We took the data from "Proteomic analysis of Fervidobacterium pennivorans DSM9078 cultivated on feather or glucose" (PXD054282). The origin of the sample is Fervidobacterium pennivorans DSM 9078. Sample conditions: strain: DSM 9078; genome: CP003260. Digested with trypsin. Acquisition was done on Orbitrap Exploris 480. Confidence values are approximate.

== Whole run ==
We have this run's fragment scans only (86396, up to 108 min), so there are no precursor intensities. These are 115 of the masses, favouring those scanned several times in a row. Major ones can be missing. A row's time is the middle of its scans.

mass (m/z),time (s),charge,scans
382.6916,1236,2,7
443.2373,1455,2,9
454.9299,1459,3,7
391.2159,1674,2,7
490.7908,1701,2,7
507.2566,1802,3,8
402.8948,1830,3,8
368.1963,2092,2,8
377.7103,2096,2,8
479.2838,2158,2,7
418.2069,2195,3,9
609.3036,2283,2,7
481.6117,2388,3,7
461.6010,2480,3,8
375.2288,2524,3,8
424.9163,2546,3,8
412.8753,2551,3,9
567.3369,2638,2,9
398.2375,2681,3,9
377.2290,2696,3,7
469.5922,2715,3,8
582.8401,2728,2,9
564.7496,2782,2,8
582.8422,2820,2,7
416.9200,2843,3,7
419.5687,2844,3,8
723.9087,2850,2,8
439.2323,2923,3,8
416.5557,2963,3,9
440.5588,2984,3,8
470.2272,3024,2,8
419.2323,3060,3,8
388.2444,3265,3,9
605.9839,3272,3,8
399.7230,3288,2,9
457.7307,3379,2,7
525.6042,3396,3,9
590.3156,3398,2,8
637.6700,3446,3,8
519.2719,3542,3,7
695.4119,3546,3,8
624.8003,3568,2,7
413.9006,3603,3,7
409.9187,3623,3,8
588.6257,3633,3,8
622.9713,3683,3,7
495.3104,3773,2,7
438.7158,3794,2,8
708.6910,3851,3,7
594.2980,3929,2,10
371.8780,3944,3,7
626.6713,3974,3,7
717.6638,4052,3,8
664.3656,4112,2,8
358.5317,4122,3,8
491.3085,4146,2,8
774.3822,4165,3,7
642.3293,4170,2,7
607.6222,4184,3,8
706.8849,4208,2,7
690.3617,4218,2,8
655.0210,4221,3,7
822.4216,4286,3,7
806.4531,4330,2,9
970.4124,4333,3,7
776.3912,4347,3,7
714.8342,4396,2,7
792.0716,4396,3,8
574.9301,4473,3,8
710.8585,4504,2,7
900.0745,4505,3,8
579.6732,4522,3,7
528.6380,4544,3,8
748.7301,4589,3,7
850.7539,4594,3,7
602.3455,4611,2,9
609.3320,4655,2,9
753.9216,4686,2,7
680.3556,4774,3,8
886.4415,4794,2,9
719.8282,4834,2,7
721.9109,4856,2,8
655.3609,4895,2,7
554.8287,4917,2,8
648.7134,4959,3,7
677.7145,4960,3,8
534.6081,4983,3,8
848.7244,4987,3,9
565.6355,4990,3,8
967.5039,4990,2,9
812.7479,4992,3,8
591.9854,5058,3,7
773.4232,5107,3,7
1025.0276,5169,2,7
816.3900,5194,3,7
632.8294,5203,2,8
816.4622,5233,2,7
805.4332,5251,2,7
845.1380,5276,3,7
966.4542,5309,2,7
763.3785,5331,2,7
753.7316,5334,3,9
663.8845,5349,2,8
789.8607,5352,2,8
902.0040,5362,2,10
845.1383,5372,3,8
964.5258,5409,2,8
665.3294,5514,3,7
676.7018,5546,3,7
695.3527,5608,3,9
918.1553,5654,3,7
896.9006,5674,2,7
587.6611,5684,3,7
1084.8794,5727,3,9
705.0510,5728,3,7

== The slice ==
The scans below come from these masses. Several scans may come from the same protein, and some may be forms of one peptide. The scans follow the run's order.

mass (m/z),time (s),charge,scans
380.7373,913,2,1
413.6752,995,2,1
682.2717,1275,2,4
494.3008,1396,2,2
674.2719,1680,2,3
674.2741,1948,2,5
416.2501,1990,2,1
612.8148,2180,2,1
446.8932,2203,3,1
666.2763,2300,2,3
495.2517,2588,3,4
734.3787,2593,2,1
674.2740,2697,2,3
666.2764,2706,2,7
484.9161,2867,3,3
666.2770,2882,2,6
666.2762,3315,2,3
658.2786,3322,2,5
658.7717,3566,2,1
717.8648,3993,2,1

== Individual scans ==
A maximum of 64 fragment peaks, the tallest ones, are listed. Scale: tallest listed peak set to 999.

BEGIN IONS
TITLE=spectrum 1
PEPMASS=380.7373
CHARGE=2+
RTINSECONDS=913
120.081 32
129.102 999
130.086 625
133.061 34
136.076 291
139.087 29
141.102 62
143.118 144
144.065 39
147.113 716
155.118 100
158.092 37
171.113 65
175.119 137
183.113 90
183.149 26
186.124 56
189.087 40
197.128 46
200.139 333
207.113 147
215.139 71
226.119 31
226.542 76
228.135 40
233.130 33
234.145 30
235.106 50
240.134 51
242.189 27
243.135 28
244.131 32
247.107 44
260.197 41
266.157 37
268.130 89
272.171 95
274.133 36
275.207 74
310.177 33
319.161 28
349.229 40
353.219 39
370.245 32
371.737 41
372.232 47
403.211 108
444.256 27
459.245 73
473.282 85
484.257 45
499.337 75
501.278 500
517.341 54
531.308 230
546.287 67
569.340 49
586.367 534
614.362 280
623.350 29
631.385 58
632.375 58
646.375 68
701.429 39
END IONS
Leading candidate: RLSSGLK
Estimated probability: 70%
Alternative assignments: another sequence or form (30%)
Peak assignments: y1 = 147.113, y2 = 260.197, b4 = 444.256, b5 = 501.278, b6 = 614.362, y1-H2O = 129.102, y1-NH3 = 130.086, y2-H2O = 242.189, a5 = 473.282, a6 = 586.367

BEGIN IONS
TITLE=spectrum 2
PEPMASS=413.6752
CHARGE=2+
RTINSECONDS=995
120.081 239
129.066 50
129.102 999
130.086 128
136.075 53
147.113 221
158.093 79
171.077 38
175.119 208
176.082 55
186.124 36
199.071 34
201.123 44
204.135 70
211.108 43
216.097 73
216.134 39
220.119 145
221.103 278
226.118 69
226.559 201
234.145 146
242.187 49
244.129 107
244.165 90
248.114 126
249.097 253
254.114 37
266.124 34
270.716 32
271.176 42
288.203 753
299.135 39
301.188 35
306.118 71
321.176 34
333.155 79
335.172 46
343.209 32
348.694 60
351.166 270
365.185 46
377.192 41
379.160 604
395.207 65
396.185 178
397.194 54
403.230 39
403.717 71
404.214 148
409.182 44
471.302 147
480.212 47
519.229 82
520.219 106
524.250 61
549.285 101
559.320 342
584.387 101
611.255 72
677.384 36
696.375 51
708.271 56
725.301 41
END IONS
Leading candidate: TNMDMSK
Estimated probability: 90%
Alternative assignments: n/a
Peak assignments: y1 = 147.113, y2 = 234.145, y3 = 365.185, y4 = 480.212, y5 = 611.255, y6 = 725.301, b2 = 216.097, y1-H2O = 129.102, y1-NH3 = 130.086, y2-H2O = 216.134, y6-NH3 = 708.271, b2-NH3 = 199.071

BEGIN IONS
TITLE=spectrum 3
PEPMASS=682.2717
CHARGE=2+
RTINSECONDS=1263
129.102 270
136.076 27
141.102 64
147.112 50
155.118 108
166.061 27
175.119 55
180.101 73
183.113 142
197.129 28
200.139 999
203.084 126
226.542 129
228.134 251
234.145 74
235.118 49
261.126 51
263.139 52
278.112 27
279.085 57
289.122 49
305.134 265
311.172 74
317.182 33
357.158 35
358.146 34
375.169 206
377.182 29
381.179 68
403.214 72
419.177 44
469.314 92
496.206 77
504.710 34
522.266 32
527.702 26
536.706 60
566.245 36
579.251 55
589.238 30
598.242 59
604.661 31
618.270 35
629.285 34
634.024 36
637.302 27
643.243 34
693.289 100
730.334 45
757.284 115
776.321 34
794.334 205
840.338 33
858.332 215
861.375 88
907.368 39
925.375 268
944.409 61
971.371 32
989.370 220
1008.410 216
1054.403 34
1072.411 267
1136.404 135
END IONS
Leading candidate: NIM(ox)MTNM(diox)DMSK
Estimated probability: 50%
Alternative assignments: NIM(ox)MTNMDM(diox)SK (40%)
Peak assignments (best match): y1 = 147.112, y2 = 234.145, y5 = 643.243, y6 = 757.284, y7 = 858.332, y8 = 989.370, y9 = 1136.404, b2 = 228.134, b3 = 375.169, y1-H2O = 129.102, y9-CH4SO = 1072.411, b3-CH4SO = 311.172, b3-H2O = 357.158, b3-NH3 = 358.146, a2 = 200.139

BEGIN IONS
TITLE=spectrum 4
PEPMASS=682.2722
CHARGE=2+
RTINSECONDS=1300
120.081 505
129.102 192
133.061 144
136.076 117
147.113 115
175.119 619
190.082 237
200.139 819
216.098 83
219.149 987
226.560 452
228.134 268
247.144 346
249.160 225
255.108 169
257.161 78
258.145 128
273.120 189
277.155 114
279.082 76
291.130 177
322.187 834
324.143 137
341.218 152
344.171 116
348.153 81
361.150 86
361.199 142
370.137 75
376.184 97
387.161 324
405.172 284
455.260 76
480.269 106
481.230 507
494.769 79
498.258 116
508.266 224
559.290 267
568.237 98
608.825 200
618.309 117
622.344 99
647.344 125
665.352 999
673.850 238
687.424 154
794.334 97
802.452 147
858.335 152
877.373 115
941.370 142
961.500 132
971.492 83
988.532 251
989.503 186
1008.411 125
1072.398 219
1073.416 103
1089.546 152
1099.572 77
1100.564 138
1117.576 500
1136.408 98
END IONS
Leading candidate: not identified

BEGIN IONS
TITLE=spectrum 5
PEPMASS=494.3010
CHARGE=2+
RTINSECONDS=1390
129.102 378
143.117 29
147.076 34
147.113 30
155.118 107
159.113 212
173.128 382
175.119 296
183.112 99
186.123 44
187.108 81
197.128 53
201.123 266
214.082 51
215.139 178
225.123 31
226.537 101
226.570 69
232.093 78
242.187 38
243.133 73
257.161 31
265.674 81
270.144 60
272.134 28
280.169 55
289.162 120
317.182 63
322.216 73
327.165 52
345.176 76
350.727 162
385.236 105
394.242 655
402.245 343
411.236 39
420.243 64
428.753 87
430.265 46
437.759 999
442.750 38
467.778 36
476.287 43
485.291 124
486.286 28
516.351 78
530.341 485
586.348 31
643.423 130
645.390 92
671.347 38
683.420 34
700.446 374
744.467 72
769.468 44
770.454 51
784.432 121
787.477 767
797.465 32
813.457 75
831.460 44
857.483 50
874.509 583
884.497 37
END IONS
Leading candidate: LSSGLKINR
Estimated probability: 99%
Alternative assignments: n/a
Peak assignments: y1 = 175.119, y2 = 289.162, y3 = 402.245, y4 = 530.341, y4^2 = 265.674, y5 = 643.423, y5^2 = 322.216, y6 = 700.446, y6^2 = 350.727, y7 = 787.477, y7^2 = 394.242, y8 = 874.509, y8^2 = 437.759, b2 = 201.123, b4 = 345.176, y2-NH3 = 272.134, y4-NH3^2 = 257.161, y6-NH3 = 683.420, y7-H2O = 769.468, y7-NH3 = 770.454, y7-H2O^2 = 385.236, y8-NH3 = 857.483, y8-H2O^2 = 428.753, b2-H2O = 183.112, b3-H2O = 270.144, b4-H2O = 327.165, a2 = 173.128, a4 = 317.182, precursor-H2O^2 = 485.291, internal SSG-H2O = 214.082, internal SSG = 232.093, internal LK = 242.187

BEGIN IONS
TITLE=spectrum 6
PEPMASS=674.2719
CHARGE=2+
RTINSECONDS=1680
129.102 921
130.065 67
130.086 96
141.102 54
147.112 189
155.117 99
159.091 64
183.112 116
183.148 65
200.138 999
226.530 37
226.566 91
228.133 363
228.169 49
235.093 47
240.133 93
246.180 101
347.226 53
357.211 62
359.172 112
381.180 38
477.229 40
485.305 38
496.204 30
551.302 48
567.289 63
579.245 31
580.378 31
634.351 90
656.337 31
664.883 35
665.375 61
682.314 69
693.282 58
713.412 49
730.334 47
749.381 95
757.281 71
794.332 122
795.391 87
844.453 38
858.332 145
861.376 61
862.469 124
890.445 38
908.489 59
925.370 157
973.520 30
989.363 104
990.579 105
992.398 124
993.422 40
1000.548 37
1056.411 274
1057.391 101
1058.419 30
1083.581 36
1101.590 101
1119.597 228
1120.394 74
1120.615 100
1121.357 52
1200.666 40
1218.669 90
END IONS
Leading candidate: NIMMTNM(ox)DM(ox)SK
Estimated probability: 99%
Alternative assignments: n/a
Peak assignments: y1 = 147.112, y3 = 381.180, y4 = 496.204, y6 = 757.281, y7 = 858.332, y8 = 989.363, y9 = 1120.394, b2 = 228.133, b3 = 359.172, y1-H2O = 129.102, y1-NH3 = 130.086, y5-CH4SO = 579.245, y6-CH4SO = 693.282, y7-CH4SO = 794.332, y8-CH4SO = 925.370, y9-CH4SO = 1056.411, a2 = 200.138

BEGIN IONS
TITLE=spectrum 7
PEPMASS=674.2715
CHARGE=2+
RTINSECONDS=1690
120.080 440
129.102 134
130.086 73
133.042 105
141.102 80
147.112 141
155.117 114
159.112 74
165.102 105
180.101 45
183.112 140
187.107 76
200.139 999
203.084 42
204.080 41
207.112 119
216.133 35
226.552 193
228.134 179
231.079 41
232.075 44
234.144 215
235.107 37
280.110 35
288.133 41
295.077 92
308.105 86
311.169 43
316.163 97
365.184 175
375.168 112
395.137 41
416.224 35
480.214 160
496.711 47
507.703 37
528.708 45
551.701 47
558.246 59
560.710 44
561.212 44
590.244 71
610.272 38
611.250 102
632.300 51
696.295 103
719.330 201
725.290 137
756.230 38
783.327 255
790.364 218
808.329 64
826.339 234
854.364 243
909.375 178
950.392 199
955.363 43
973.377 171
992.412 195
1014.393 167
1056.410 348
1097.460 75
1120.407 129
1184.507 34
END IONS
The same precursor as scan 6 and at about the same time. A modification may sit on another residue here, which would move the fragments between the two sites. Shared peaks include scan 6's b2, y1 and y9.
Leading candidate: NIM(ox)M(ox)TNMDMSK
Estimated probability: 99%
Alternative assignments: n/a
Peak assignments: y1 = 147.112, y2 = 234.144, y3 = 365.184, y4 = 480.214, y5 = 611.250, y6 = 725.290, y7 = 826.339, y8 = 973.377, y9 = 1120.407, y9^2 = 560.710, b2 = 228.134, b3 = 375.168, y1-H2O = 129.102, y1-NH3 = 130.086, y2-H2O = 216.133, y7-H2O = 808.329, y8-CH4SO = 909.375, y8-H2O = 955.363, y9-CH4SO = 1056.410, y9-CH4SO^2 = 528.708, y9-H2O^2 = 551.701, b3-CH4SO = 311.169, a2 = 200.139, y9^2 M+1 = 561.212
Likely interfering peptide: VSFC(cam)ASSESAM(ox)R (2+), giving b2 = 187.107, y6 = 696.295, y7 = 783.327, y8 = 854.364, y9 = 1014.393

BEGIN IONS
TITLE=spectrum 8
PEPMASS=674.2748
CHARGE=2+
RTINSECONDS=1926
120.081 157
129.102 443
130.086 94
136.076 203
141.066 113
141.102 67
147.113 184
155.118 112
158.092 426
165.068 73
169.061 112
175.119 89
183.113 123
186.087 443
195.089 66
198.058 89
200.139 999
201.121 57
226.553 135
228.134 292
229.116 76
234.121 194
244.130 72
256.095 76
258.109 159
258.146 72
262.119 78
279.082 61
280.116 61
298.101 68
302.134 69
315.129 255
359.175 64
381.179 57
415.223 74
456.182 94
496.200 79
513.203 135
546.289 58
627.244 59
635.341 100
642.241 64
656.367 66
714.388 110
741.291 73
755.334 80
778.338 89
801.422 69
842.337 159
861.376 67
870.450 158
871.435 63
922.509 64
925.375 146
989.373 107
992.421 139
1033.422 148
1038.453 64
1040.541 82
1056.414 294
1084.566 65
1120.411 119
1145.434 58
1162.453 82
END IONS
The same precursor as scan 6, but 4 min later. A modification may sit on another residue here, which would move the fragments between the two sites. Recurring here: that scan's b2, b3, y1, y3, y8 and y9.
Leading candidate: NIMM(ox)TNMDM(ox)SK
Estimated probability: 98%
Alternative assignments: n/a
Peak assignments: y1 = 147.113, y3 = 381.179, y5 = 627.244, y6 = 741.291, y7 = 842.337, y8 = 989.373, y9 = 1120.411, b2 = 228.134, b3 = 359.175, y1-H2O = 129.102, y1-NH3 = 130.086, y7-CH4SO = 778.338, y8-CH4SO = 925.375, y9-CH4SO = 1056.414, a2 = 200.139

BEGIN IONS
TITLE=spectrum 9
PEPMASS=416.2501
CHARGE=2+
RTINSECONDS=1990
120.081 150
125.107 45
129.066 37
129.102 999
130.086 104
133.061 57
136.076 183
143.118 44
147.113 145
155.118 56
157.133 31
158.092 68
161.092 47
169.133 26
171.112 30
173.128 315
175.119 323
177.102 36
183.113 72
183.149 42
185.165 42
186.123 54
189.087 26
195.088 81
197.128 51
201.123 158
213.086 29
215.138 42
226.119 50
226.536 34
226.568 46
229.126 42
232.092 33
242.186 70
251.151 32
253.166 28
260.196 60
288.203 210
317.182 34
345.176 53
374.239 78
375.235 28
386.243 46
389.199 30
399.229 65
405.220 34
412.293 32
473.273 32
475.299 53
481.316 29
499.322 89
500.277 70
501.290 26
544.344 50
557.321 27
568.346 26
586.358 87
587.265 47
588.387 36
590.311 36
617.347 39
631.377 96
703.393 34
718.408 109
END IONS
Against scan 5, this peptide measures about 156.10 Da lighter. Recurring here: scan 5's b2 and b4. Shifted by that mass: scan 5's y2 to 133.061 (y1 here), y4 to 374.239 (y3 here), y6 to 544.344 (y5 here), y7 to 631.377 (y6 here), y8 to 718.408 (y7 here).
Leading candidate: LSSGLKIN
Estimated probability: 99%
Alternative assignments: n/a
Peak assignments: y1 = 133.061, y3 = 374.239, y5 = 544.344, y6 = 631.377, y7 = 718.408, b2 = 201.123, b4 = 345.176, b6 = 586.358, b2-H2O = 183.113, b6-H2O = 568.346, a2 = 173.128, a4 = 317.182, internal SSG = 232.092, internal GLKI = 412.293

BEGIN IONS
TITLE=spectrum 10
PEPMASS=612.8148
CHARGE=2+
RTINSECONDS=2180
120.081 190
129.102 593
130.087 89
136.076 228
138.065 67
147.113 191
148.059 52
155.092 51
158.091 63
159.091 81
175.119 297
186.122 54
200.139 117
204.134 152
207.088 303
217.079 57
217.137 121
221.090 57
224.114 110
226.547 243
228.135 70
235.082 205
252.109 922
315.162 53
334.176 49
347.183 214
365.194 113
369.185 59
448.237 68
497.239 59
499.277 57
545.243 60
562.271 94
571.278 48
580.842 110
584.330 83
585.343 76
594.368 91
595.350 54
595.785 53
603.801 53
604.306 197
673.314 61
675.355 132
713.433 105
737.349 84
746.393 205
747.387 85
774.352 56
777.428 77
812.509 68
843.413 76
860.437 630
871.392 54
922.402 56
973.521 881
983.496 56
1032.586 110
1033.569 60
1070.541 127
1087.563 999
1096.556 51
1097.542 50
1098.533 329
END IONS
Leading candidate: HNINALNSWR
Estimated probability: 99%
Alternative assignments: n/a
Peak assignments: y1 = 175.119, y4 = 562.271, y5 = 675.355, y6 = 746.393, y7 = 860.437, y8 = 973.521, y9 = 1087.563, b2 = 252.109, b3 = 365.194, y1-NH3 = 158.091, y4-NH3 = 545.243, y7-NH3 = 843.413, y9-NH3 = 1070.541, b2-NH3 = 235.082, b3-H2O = 347.183, a2 = 224.114, precursor-NH3^2 = 604.306, internal NI-CO = 200.139, internal NI = 228.135, imm W = 159.091

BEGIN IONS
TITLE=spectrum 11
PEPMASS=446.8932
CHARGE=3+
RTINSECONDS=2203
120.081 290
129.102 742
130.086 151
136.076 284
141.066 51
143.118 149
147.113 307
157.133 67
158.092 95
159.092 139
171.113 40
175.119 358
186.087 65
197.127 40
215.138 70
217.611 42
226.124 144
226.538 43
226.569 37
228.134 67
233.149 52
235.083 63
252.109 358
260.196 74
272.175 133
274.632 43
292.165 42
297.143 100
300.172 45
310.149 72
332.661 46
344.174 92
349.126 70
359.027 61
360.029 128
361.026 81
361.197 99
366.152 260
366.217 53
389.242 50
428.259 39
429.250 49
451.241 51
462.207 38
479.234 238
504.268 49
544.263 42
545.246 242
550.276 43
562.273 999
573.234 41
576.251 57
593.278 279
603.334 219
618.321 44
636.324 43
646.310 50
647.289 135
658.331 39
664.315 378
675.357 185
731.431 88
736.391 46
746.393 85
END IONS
Relative to scan 10, the neutral mass is about 114.04 Da heavier. Shared peaks include scan 10's y1, y4, y5 and y6. Moved by the same mass: scan 10's b2 to 366.152 (b3 here), b3 to 479.234 (b4 here).
Leading candidate: NHNINALNSWR
Estimated probability: 99%
Alternative assignments: n/a
Peak assignments: y1 = 175.119, y2 = 361.197, y4 = 562.273, y5 = 675.357, y6 = 746.393, b2 = 252.109, b3 = 366.152, b4 = 479.234, b5 = 593.278, b5^2 = 297.143, b6 = 664.315, b6^2 = 332.661, y1-NH3 = 158.092, y2-NH3 = 344.174, y4-H2O = 544.263, y4-NH3 = 545.246, y5-NH3 = 658.331, b2-NH3 = 235.083, b3-NH3 = 349.126, b4-NH3 = 462.207, b5-NH3 = 576.251, b6-H2O = 646.310, b6-NH3 = 647.289, a4 = 451.241, a6 = 636.324, internal NA = 186.087, internal NI = 228.134, imm W = 159.092

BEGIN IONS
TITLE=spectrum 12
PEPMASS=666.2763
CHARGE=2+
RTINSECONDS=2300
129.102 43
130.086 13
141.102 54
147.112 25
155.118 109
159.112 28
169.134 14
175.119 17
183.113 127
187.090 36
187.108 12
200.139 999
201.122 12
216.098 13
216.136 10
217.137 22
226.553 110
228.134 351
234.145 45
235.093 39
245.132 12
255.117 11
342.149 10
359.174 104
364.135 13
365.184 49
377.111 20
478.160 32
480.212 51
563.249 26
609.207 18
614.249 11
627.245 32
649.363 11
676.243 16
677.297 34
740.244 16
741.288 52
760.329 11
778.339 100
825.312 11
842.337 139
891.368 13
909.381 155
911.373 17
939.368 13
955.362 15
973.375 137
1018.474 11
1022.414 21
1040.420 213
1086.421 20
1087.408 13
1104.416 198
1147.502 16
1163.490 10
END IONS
Compared with scan 7, the neutral mass is about 15.99 Da lighter. Recurring here: that scan's b2, y1, y2, y3, y4 and y8. Shifted by that mass: scan 7's b3 to 359.174, y9 to 1104.416.
Leading candidate: NIMMTNM(ox)DMSK
Estimated probability: 99%
Alternative assignments: n/a
Peak assignments: y1 = 147.112, y2 = 234.145, y3 = 365.184, y4 = 480.212, y5 = 627.245, y6 = 741.288, y7 = 842.337, y8 = 973.375, y9 = 1104.416, b2 = 228.134, b3 = 359.174, y1-H2O = 129.102, y1-NH3 = 130.086, y2-H2O = 216.136, y5-CH4SO = 563.249, y7-CH4SO = 778.339, y7-NH3 = 825.312, y8-CH4SO = 909.381, y8-H2O = 955.362, y9-CH4SO = 1040.420, b3-NH3 = 342.149, a2 = 200.139, internal TN = 216.098, internal IM-CO = 217.137, internal IM = 245.132, internal MMT = 364.135, internal NM(ox)D = 377.111, internal TNM(ox)D = 478.160

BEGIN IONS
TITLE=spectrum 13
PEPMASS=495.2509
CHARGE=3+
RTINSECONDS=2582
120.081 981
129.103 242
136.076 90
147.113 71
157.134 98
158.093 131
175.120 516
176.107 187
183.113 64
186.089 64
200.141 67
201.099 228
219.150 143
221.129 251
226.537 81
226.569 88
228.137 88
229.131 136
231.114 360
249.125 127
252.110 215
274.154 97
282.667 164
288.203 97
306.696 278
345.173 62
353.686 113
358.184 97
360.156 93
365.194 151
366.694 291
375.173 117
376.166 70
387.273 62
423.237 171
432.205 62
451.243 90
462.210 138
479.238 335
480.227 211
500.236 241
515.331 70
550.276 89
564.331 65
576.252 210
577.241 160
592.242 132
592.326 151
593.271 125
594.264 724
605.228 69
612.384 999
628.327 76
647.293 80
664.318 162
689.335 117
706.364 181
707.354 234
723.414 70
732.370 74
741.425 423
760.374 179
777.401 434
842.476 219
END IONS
Leading candidate: INHNINALNSW(diox)R
Estimated probability: 90%
Alternative assignments: n/a
Peak assignments: y1 = 175.120, y3 = 480.227, y4 = 594.264, y5 = 707.354, b2 = 228.137, b3 = 365.194, b4 = 479.238, b5 = 592.326, b6 = 706.364, b6^2 = 353.686, b7 = 777.401, y1-NH3 = 158.093, y2-NH3 = 376.166, y4-H2O = 576.252, y4-NH3 = 577.241, b4-NH3 = 462.210, b4-H2O^2 = 231.114, b6-NH3 = 689.335, b6-NH3^2 = 345.173, b7-NH3 = 760.374, a2 = 200.141, a4 = 451.243, a5 = 564.331

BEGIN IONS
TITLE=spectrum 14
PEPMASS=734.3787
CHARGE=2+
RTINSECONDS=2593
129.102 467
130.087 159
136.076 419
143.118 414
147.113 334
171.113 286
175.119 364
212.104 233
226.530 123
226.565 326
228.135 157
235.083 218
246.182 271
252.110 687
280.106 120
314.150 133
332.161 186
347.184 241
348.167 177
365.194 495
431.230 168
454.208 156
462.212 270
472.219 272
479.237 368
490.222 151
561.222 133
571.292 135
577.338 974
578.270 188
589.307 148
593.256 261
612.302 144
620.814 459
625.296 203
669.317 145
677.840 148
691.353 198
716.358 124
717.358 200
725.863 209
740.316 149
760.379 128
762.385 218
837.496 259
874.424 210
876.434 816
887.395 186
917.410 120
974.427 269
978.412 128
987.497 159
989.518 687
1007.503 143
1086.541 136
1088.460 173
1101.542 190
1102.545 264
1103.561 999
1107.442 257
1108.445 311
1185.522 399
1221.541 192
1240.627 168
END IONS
Compared with scan 13, this peptide measures about 15.99 Da lighter. The peaks in common include scan 13's b2, b3, b4 and y1. Shifted by that mass: scan 13's y4 to 578.270, y5 to 691.353.
Leading candidate: INHNINALNSW(ox)R
Estimated probability: 70%
Alternative assignments: another sequence or form (30%)
Peak assignments: y1 = 175.119, y4 = 578.270, y5 = 691.353, y6 = 762.385, y7 = 876.434, y8 = 989.518, y9 = 1103.561, y10 = 1240.627, y10^2 = 620.814, y11^2 = 677.840, b2 = 228.135, b3 = 365.194, b4 = 479.237, y9-NH3 = 1086.541, y10-NH3^2 = 612.302, y11-NH3^2 = 669.317, b3-H2O = 347.184, b3-NH3 = 348.167, b4-NH3 = 462.212, b7-NH3 = 760.379, b9-NH3 = 987.497, precursor-NH3^2 = 725.863

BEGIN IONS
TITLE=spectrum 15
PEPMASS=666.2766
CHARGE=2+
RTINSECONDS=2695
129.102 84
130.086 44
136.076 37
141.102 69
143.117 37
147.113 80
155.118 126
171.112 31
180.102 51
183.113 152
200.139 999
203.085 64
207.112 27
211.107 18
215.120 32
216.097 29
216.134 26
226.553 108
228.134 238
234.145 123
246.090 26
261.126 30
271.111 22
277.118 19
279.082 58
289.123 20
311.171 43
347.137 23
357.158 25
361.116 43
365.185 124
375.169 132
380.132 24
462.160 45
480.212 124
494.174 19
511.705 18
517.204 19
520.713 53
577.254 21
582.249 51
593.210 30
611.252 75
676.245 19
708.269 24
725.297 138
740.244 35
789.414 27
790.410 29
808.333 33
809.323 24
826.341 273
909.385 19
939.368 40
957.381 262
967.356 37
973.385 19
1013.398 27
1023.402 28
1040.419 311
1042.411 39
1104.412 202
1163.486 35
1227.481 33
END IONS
The same precursor as scan 12, but 7 min later. A modification may sit on another residue here, which would move the fragments between the two sites. The peaks in common include scan 12's b2, y1, y2, y3, y4 and y9.
Leading candidate: NIM(ox)MTNMDMSK
Estimated probability: 99%
Alternative assignments: n/a
Peak assignments: y1 = 147.113, y2 = 234.145, y3 = 365.185, y4 = 480.212, y5 = 611.252, y6 = 725.297, y7 = 826.341, y8 = 957.381, y9 = 1104.412, b2 = 228.134, b3 = 375.169, y1-H2O = 129.102, y1-NH3 = 130.086, y2-H2O = 216.134, y6-NH3 = 708.269, y7-H2O = 808.333, y7-NH3 = 809.323, y8-H2O = 939.368, y9-CH4SO = 1040.419, b2-NH3 = 211.107, b3-CH4SO = 311.171, b3-H2O = 357.158, a2 = 200.139, internal TN = 216.097, internal NM = 246.090, internal IM(ox) = 261.126, internal M(ox)M = 279.082, internal MTN = 347.137, internal NMD = 361.116, internal M(ox)MT = 380.132, internal M(ox)MTN = 494.174

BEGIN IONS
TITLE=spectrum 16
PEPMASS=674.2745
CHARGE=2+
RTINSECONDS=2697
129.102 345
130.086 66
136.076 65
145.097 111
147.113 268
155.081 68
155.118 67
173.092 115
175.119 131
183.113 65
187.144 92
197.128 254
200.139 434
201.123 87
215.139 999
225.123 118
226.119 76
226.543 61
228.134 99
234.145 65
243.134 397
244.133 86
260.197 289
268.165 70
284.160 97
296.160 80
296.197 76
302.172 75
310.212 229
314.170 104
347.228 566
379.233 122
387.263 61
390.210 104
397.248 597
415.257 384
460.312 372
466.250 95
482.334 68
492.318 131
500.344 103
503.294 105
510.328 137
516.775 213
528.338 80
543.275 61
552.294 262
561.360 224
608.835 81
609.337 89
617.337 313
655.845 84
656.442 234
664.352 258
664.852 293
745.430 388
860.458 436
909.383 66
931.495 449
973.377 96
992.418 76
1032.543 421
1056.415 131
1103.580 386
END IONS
Leading candidate: NIM(ox)M(ox)TNMDMSK
Estimated probability: 45%
Alternative assignments: NIM(ox)MTNM(ox)DMSK (20%); NIM(ox)MTNMDM(ox)SK (15%); another sequence or form (20%)
Peak assignments (best match): y1 = 147.113, y2 = 234.145, y8 = 973.377, b2 = 228.134, y1-H2O = 129.102, y1-NH3 = 130.086, y8-CH4SO = 909.383, y9-CH4SO = 1056.415, a2 = 200.139

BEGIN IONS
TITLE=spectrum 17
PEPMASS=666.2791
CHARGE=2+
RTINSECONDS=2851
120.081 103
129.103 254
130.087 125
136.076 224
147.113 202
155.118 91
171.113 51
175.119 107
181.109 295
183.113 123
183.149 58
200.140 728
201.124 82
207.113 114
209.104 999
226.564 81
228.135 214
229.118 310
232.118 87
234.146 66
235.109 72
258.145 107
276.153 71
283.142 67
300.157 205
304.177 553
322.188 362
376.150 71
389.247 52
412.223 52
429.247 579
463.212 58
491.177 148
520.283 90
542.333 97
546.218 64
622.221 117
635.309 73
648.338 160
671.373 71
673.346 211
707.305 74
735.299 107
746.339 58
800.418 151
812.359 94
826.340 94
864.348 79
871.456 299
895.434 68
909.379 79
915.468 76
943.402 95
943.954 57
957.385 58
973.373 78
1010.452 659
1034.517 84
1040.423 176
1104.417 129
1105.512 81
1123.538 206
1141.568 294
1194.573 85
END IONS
The same precursor as scan 15, but 3 min later. A modification may sit on another residue here, which would move the fragments between the two sites. The peaks in common include scan 15's b2, y1, y2, y7 and y9.
Leading candidate: NIMM(ox)TNMDMSK
Estimated probability: 70%
Alternative assignments: NIM(ox)MTNMDMSK (30%)
Peak assignments (best match): y1 = 147.113, y2 = 234.146, y7 = 826.340, y8 = 973.373, y9 = 1104.417, b2 = 228.135, y1-H2O = 129.103, y1-NH3 = 130.087, y8-CH4SO = 909.379, y9-CH4SO = 1040.423, a2 = 200.140

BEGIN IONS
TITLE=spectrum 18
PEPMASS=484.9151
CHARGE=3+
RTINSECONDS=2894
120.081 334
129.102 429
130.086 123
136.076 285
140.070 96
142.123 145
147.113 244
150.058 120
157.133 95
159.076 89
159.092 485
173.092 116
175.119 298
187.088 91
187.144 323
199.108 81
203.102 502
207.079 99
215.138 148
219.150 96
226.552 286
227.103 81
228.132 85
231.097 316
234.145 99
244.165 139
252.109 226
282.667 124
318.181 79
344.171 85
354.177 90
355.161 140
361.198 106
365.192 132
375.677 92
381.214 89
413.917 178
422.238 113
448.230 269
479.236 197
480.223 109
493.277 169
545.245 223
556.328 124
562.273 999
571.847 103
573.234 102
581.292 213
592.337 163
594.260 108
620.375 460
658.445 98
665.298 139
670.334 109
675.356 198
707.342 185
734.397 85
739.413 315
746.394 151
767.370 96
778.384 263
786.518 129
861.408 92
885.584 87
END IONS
Against scan 13, the neutral mass is about 31.01 Da lighter. Shared peaks include scan 13's b2, b3, b4 and y1.
Leading candidate: INHNIN(deam)ALNSWR
Estimated probability: 85%
Alternative assignments: INHN(deam)INALNSWR (10%)
Peak assignments (best match): y1 = 175.119, y2 = 361.198, y3 = 448.230, y4 = 562.273, y5 = 675.356, y6 = 746.394, y11^2 = 670.334, b2 = 228.132, b3 = 365.192, b4 = 479.236, b6 = 707.342, b6^2 = 354.177, b7 = 778.384, y2-NH3 = 344.171, y4-NH3 = 545.245, internal HNIN(deam) = 480.223, imm W = 159.092

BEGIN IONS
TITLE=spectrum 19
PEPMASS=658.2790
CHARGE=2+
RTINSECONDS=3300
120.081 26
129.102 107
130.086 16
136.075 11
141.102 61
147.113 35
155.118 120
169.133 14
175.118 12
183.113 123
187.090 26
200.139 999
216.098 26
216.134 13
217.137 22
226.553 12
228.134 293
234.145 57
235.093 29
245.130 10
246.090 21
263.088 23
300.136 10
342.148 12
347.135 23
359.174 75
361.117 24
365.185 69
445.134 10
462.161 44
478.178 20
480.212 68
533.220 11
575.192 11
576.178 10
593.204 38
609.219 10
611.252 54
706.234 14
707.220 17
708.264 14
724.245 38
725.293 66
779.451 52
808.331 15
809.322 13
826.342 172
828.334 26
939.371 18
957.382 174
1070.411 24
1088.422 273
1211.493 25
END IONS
Compared with scan 12, this peptide measures about 15.99 Da lighter. Recurring here: that scan's b2, b3, y1, y2, y3 and y4. Shifted by that mass: that scan's y5 to 611.252, y6 to 725.293, y7 to 826.342, y8 to 957.382, y9 to 1088.422.
Leading candidate: NIMMTNMDMSK
Estimated probability: 99%
Alternative assignments: n/a
Peak assignments: y1 = 147.113, y2 = 234.145, y3 = 365.185, y4 = 480.212, y5 = 611.252, y6 = 725.293, y7 = 826.342, y8 = 957.382, y9 = 1088.422, b2 = 228.134, b3 = 359.174, y1-H2O = 129.102, y1-NH3 = 130.086, y2-H2O = 216.134, y6-NH3 = 708.264, y7-H2O = 808.331, y7-NH3 = 809.322, y8-H2O = 939.371, y9-H2O = 1070.411, b3-NH3 = 342.148, a2 = 200.139, internal TN = 216.098, internal IM-CO = 217.137, internal MM-CO = 235.093, internal IM = 245.130, internal NM = 246.090, internal MM = 263.088, internal MTN = 347.135, internal NMD = 361.117, internal MMTN = 478.178

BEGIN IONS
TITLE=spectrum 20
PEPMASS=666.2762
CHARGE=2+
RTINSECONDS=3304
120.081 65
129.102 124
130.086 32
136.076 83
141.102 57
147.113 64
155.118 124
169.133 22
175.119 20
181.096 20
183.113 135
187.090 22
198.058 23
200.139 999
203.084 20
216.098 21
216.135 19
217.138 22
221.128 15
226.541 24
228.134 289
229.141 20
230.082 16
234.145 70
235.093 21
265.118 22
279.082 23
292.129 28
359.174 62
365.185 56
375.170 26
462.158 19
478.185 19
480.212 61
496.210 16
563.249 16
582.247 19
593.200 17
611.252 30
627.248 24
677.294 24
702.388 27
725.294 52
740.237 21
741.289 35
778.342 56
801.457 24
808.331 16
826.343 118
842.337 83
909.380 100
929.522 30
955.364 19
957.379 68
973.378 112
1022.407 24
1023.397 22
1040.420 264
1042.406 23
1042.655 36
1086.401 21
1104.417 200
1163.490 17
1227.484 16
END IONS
The same precursor as scan 12, but 17 min later. A modification may sit on another residue here, which would move the fragments between the two sites. Recurring here: that scan's b2, b3, y1, y2, y3, y4, y8 and y9.
Leading candidate: NIMM(ox)TNMDMSK
Estimated probability: 90%
Alternative assignments: NIMMTNM(ox)DMSK (5%)
Peak assignments (best match): y1 = 147.113, y2 = 234.145, y3 = 365.185, y4 = 480.212, y5 = 611.252, y6 = 725.294, y7 = 826.343, y8 = 973.378, y9 = 1104.417, b2 = 228.134, b3 = 359.174, y1-H2O = 129.102, y1-NH3 = 130.086, y2-H2O = 216.135, y7-H2O = 808.331, y8-CH4SO = 909.380, y8-H2O = 955.364, y8-H2O^2 = 478.185, y9-CH4SO = 1040.420, y9-H2O = 1086.401, a2 = 200.139, internal TN = 216.098, internal MM(ox) = 279.082

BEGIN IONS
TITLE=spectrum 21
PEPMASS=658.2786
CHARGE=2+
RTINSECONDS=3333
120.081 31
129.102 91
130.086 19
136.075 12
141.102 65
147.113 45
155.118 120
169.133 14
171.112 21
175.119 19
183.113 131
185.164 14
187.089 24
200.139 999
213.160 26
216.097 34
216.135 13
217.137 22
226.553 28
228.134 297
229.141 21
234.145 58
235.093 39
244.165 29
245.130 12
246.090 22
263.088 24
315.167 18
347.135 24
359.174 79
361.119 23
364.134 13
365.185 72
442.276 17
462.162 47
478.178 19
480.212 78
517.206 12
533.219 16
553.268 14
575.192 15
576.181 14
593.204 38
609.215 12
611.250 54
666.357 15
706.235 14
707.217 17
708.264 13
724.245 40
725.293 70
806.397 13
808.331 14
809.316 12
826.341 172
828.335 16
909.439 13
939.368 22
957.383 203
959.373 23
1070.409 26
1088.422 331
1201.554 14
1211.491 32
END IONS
The same precursor as scan 19. Recurring here: scan 19's y2, y3, y4, y5, y6, y7, y8 and y9.
Leading candidate: NIMMTNMDMSK
Estimated probability: 99%
Alternative assignments: n/a
Peak assignments: y1 = 147.113, y2 = 234.145, y3 = 365.185, y4 = 480.212, y5 = 611.250, y6 = 725.293, y7 = 826.341, y8 = 957.383, y9 = 1088.422, b2 = 228.134, b3 = 359.174, y1-H2O = 129.102, y1-NH3 = 130.086, y2-H2O = 216.135, y6-NH3 = 708.264, y7-H2O = 808.331, y7-NH3 = 809.316, y8-H2O = 939.368, y9-H2O = 1070.409, a2 = 200.139, internal TN = 216.097, internal IM-CO = 217.137, internal MM-CO = 235.093, internal IM = 245.130, internal NM = 246.090, internal MM = 263.088, internal MTN = 347.135, internal NMD = 361.119, internal MMT = 364.134, internal TNMD = 462.162, internal MMTN = 478.178

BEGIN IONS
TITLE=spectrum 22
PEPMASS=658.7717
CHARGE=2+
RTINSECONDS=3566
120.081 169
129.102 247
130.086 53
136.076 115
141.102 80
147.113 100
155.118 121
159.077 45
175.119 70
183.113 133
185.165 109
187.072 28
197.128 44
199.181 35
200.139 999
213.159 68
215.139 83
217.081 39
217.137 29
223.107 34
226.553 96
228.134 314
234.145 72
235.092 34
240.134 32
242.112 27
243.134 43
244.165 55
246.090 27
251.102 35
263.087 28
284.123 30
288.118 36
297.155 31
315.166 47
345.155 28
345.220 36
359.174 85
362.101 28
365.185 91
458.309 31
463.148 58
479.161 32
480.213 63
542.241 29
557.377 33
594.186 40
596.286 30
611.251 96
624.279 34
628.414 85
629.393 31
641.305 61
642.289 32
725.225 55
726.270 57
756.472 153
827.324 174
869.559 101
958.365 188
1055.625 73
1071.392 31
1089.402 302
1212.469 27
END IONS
Relative to scan 19, this peptide measures about 0.99 Da heavier. Recurring here: scan 19's b2, b3, y1, y2, y3, y4 and y5. Moved by the same mass: that scan's y7 to 827.324, y8 to 958.365, y9 to 1089.402.
Leading candidate: NIMMTN(deam)MDMSK
Estimated probability: 99%
Alternative assignments: n/a
Peak assignments: y1 = 147.113, y2 = 234.145, y3 = 365.185, y4 = 480.213, y5 = 611.251, y7 = 827.324, y8 = 958.365, y9 = 1089.402, b2 = 228.134, b3 = 359.174, y1-H2O = 129.102, y1-NH3 = 130.086, y9-H2O = 1071.392, a2 = 200.139, internal TN(deam) = 217.081, internal MM-CO = 235.092, internal MM = 263.087, internal N(deam)MD = 362.101, internal TN(deam)MD = 463.148, internal MMTN(deam) = 479.161

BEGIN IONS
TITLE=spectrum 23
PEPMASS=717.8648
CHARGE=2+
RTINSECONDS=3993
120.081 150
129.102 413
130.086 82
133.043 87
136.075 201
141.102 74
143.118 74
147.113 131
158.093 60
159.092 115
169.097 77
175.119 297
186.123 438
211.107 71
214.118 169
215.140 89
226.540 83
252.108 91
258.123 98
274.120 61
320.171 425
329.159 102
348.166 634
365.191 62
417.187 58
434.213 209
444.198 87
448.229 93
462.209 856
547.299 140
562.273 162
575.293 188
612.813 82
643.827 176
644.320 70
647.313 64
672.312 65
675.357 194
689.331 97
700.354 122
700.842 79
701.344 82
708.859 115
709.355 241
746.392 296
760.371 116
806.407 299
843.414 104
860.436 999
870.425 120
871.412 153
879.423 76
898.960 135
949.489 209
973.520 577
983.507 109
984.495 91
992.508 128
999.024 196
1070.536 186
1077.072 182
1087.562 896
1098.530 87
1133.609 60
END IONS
Compared with scan 18, this peptide measures about 18.01 Da lighter. Shared peaks include scan 18's y1, y3, y4, y5 and y6. Shifted by that mass: that scan's b6 to 689.331, b7 to 760.371.
Leading candidate: IN(-nh3)HNINALNSWR
Estimated probability: 75%
Alternative assignments: another sequence or form (25%)
Peak assignments: y1 = 175.119, y3 = 448.229, y4 = 562.273, y5 = 675.357, y6 = 746.392, y7 = 860.436, y8 = 973.520, y9 = 1087.562, y10^2 = 612.813, b2 = 211.107, b3 = 348.166, b4 = 462.209, b5 = 575.293, b6 = 689.331, b7 = 760.371, y1-NH3 = 158.093, y6-NH3^2 = 365.191, y7-NH3 = 843.414, y9-NH3 = 1070.536, b4-H2O = 444.198, b6-NH3 = 672.312, a3 = 320.171, a4 = 434.213, a5 = 547.299, precursor-H2O^2 = 708.859, precursor-NH3^2 = 709.355, internal HN = 252.108, internal SW = 274.120, imm W = 159.092

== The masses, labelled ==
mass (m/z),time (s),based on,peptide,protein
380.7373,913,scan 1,RLSSGLK (uncertain),"Flagellin (H9UEF6), if the peptide is right"
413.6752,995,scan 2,TNMDMSK,Flagellin (H9UEF6)
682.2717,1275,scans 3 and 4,NIM(ox)MTNM(diox)DMSK (site uncertain),Flagellin (H9UEF6)
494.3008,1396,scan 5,LSSGLKINR,Flagellin (H9UEF6)
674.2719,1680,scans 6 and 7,NIM(ox)M(ox)TNMDMSK,Flagellin (H9UEF6)
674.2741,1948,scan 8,NIMM(ox)TNMDM(ox)SK,Flagellin (H9UEF6)
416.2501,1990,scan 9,LSSGLKIN,Flagellin (H9UEF6)
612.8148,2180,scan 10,HNINALNSWR,Flagellin (H9UEF6)
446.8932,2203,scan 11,NHNINALNSWR,Flagellin (H9UEF6)
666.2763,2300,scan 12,NIMMTNM(ox)DMSK,Flagellin (H9UEF6)
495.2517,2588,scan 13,INHNINALNSW(diox)R,Flagellin (H9UEF6)
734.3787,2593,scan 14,INHNINALNSW(ox)R (uncertain),"Flagellin (H9UEF6), if the peptide is right"
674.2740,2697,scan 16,NIM(ox)M(ox)TNMDMSK (only a guess),"Flagellin (H9UEF6), if the peptide is right"
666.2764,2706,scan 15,NIM(ox)MTNMDMSK,Flagellin (H9UEF6)
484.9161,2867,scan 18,INHNIN(deam)ALNSWR (site uncertain),Flagellin (H9UEF6)
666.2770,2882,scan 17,NIMM(ox)TNMDMSK (site uncertain),Flagellin (H9UEF6)
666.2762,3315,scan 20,NIMM(ox)TNMDMSK (site uncertain),Flagellin (H9UEF6)
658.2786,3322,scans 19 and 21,NIMMTNMDMSK,Flagellin (H9UEF6)
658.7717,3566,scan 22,NIMMTN(deam)MDMSK,Flagellin (H9UEF6)
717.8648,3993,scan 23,IN(-nh3)HNINALNSWR (uncertain),"Flagellin (H9UEF6), if the peptide is right"

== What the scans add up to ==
- Scans 2, 3, 5, 6, 7, 8, 9, 10, 11, 12, 13, 15, 17, 18, 19, 20, 21 and 22: 7 peptides of Flagellin (Ferpe_1849, H9UEF6). These scans cover residues 3-25 and 30-38 of its 388 residues. Scans 1, 14, 16 and 23 may belong here too.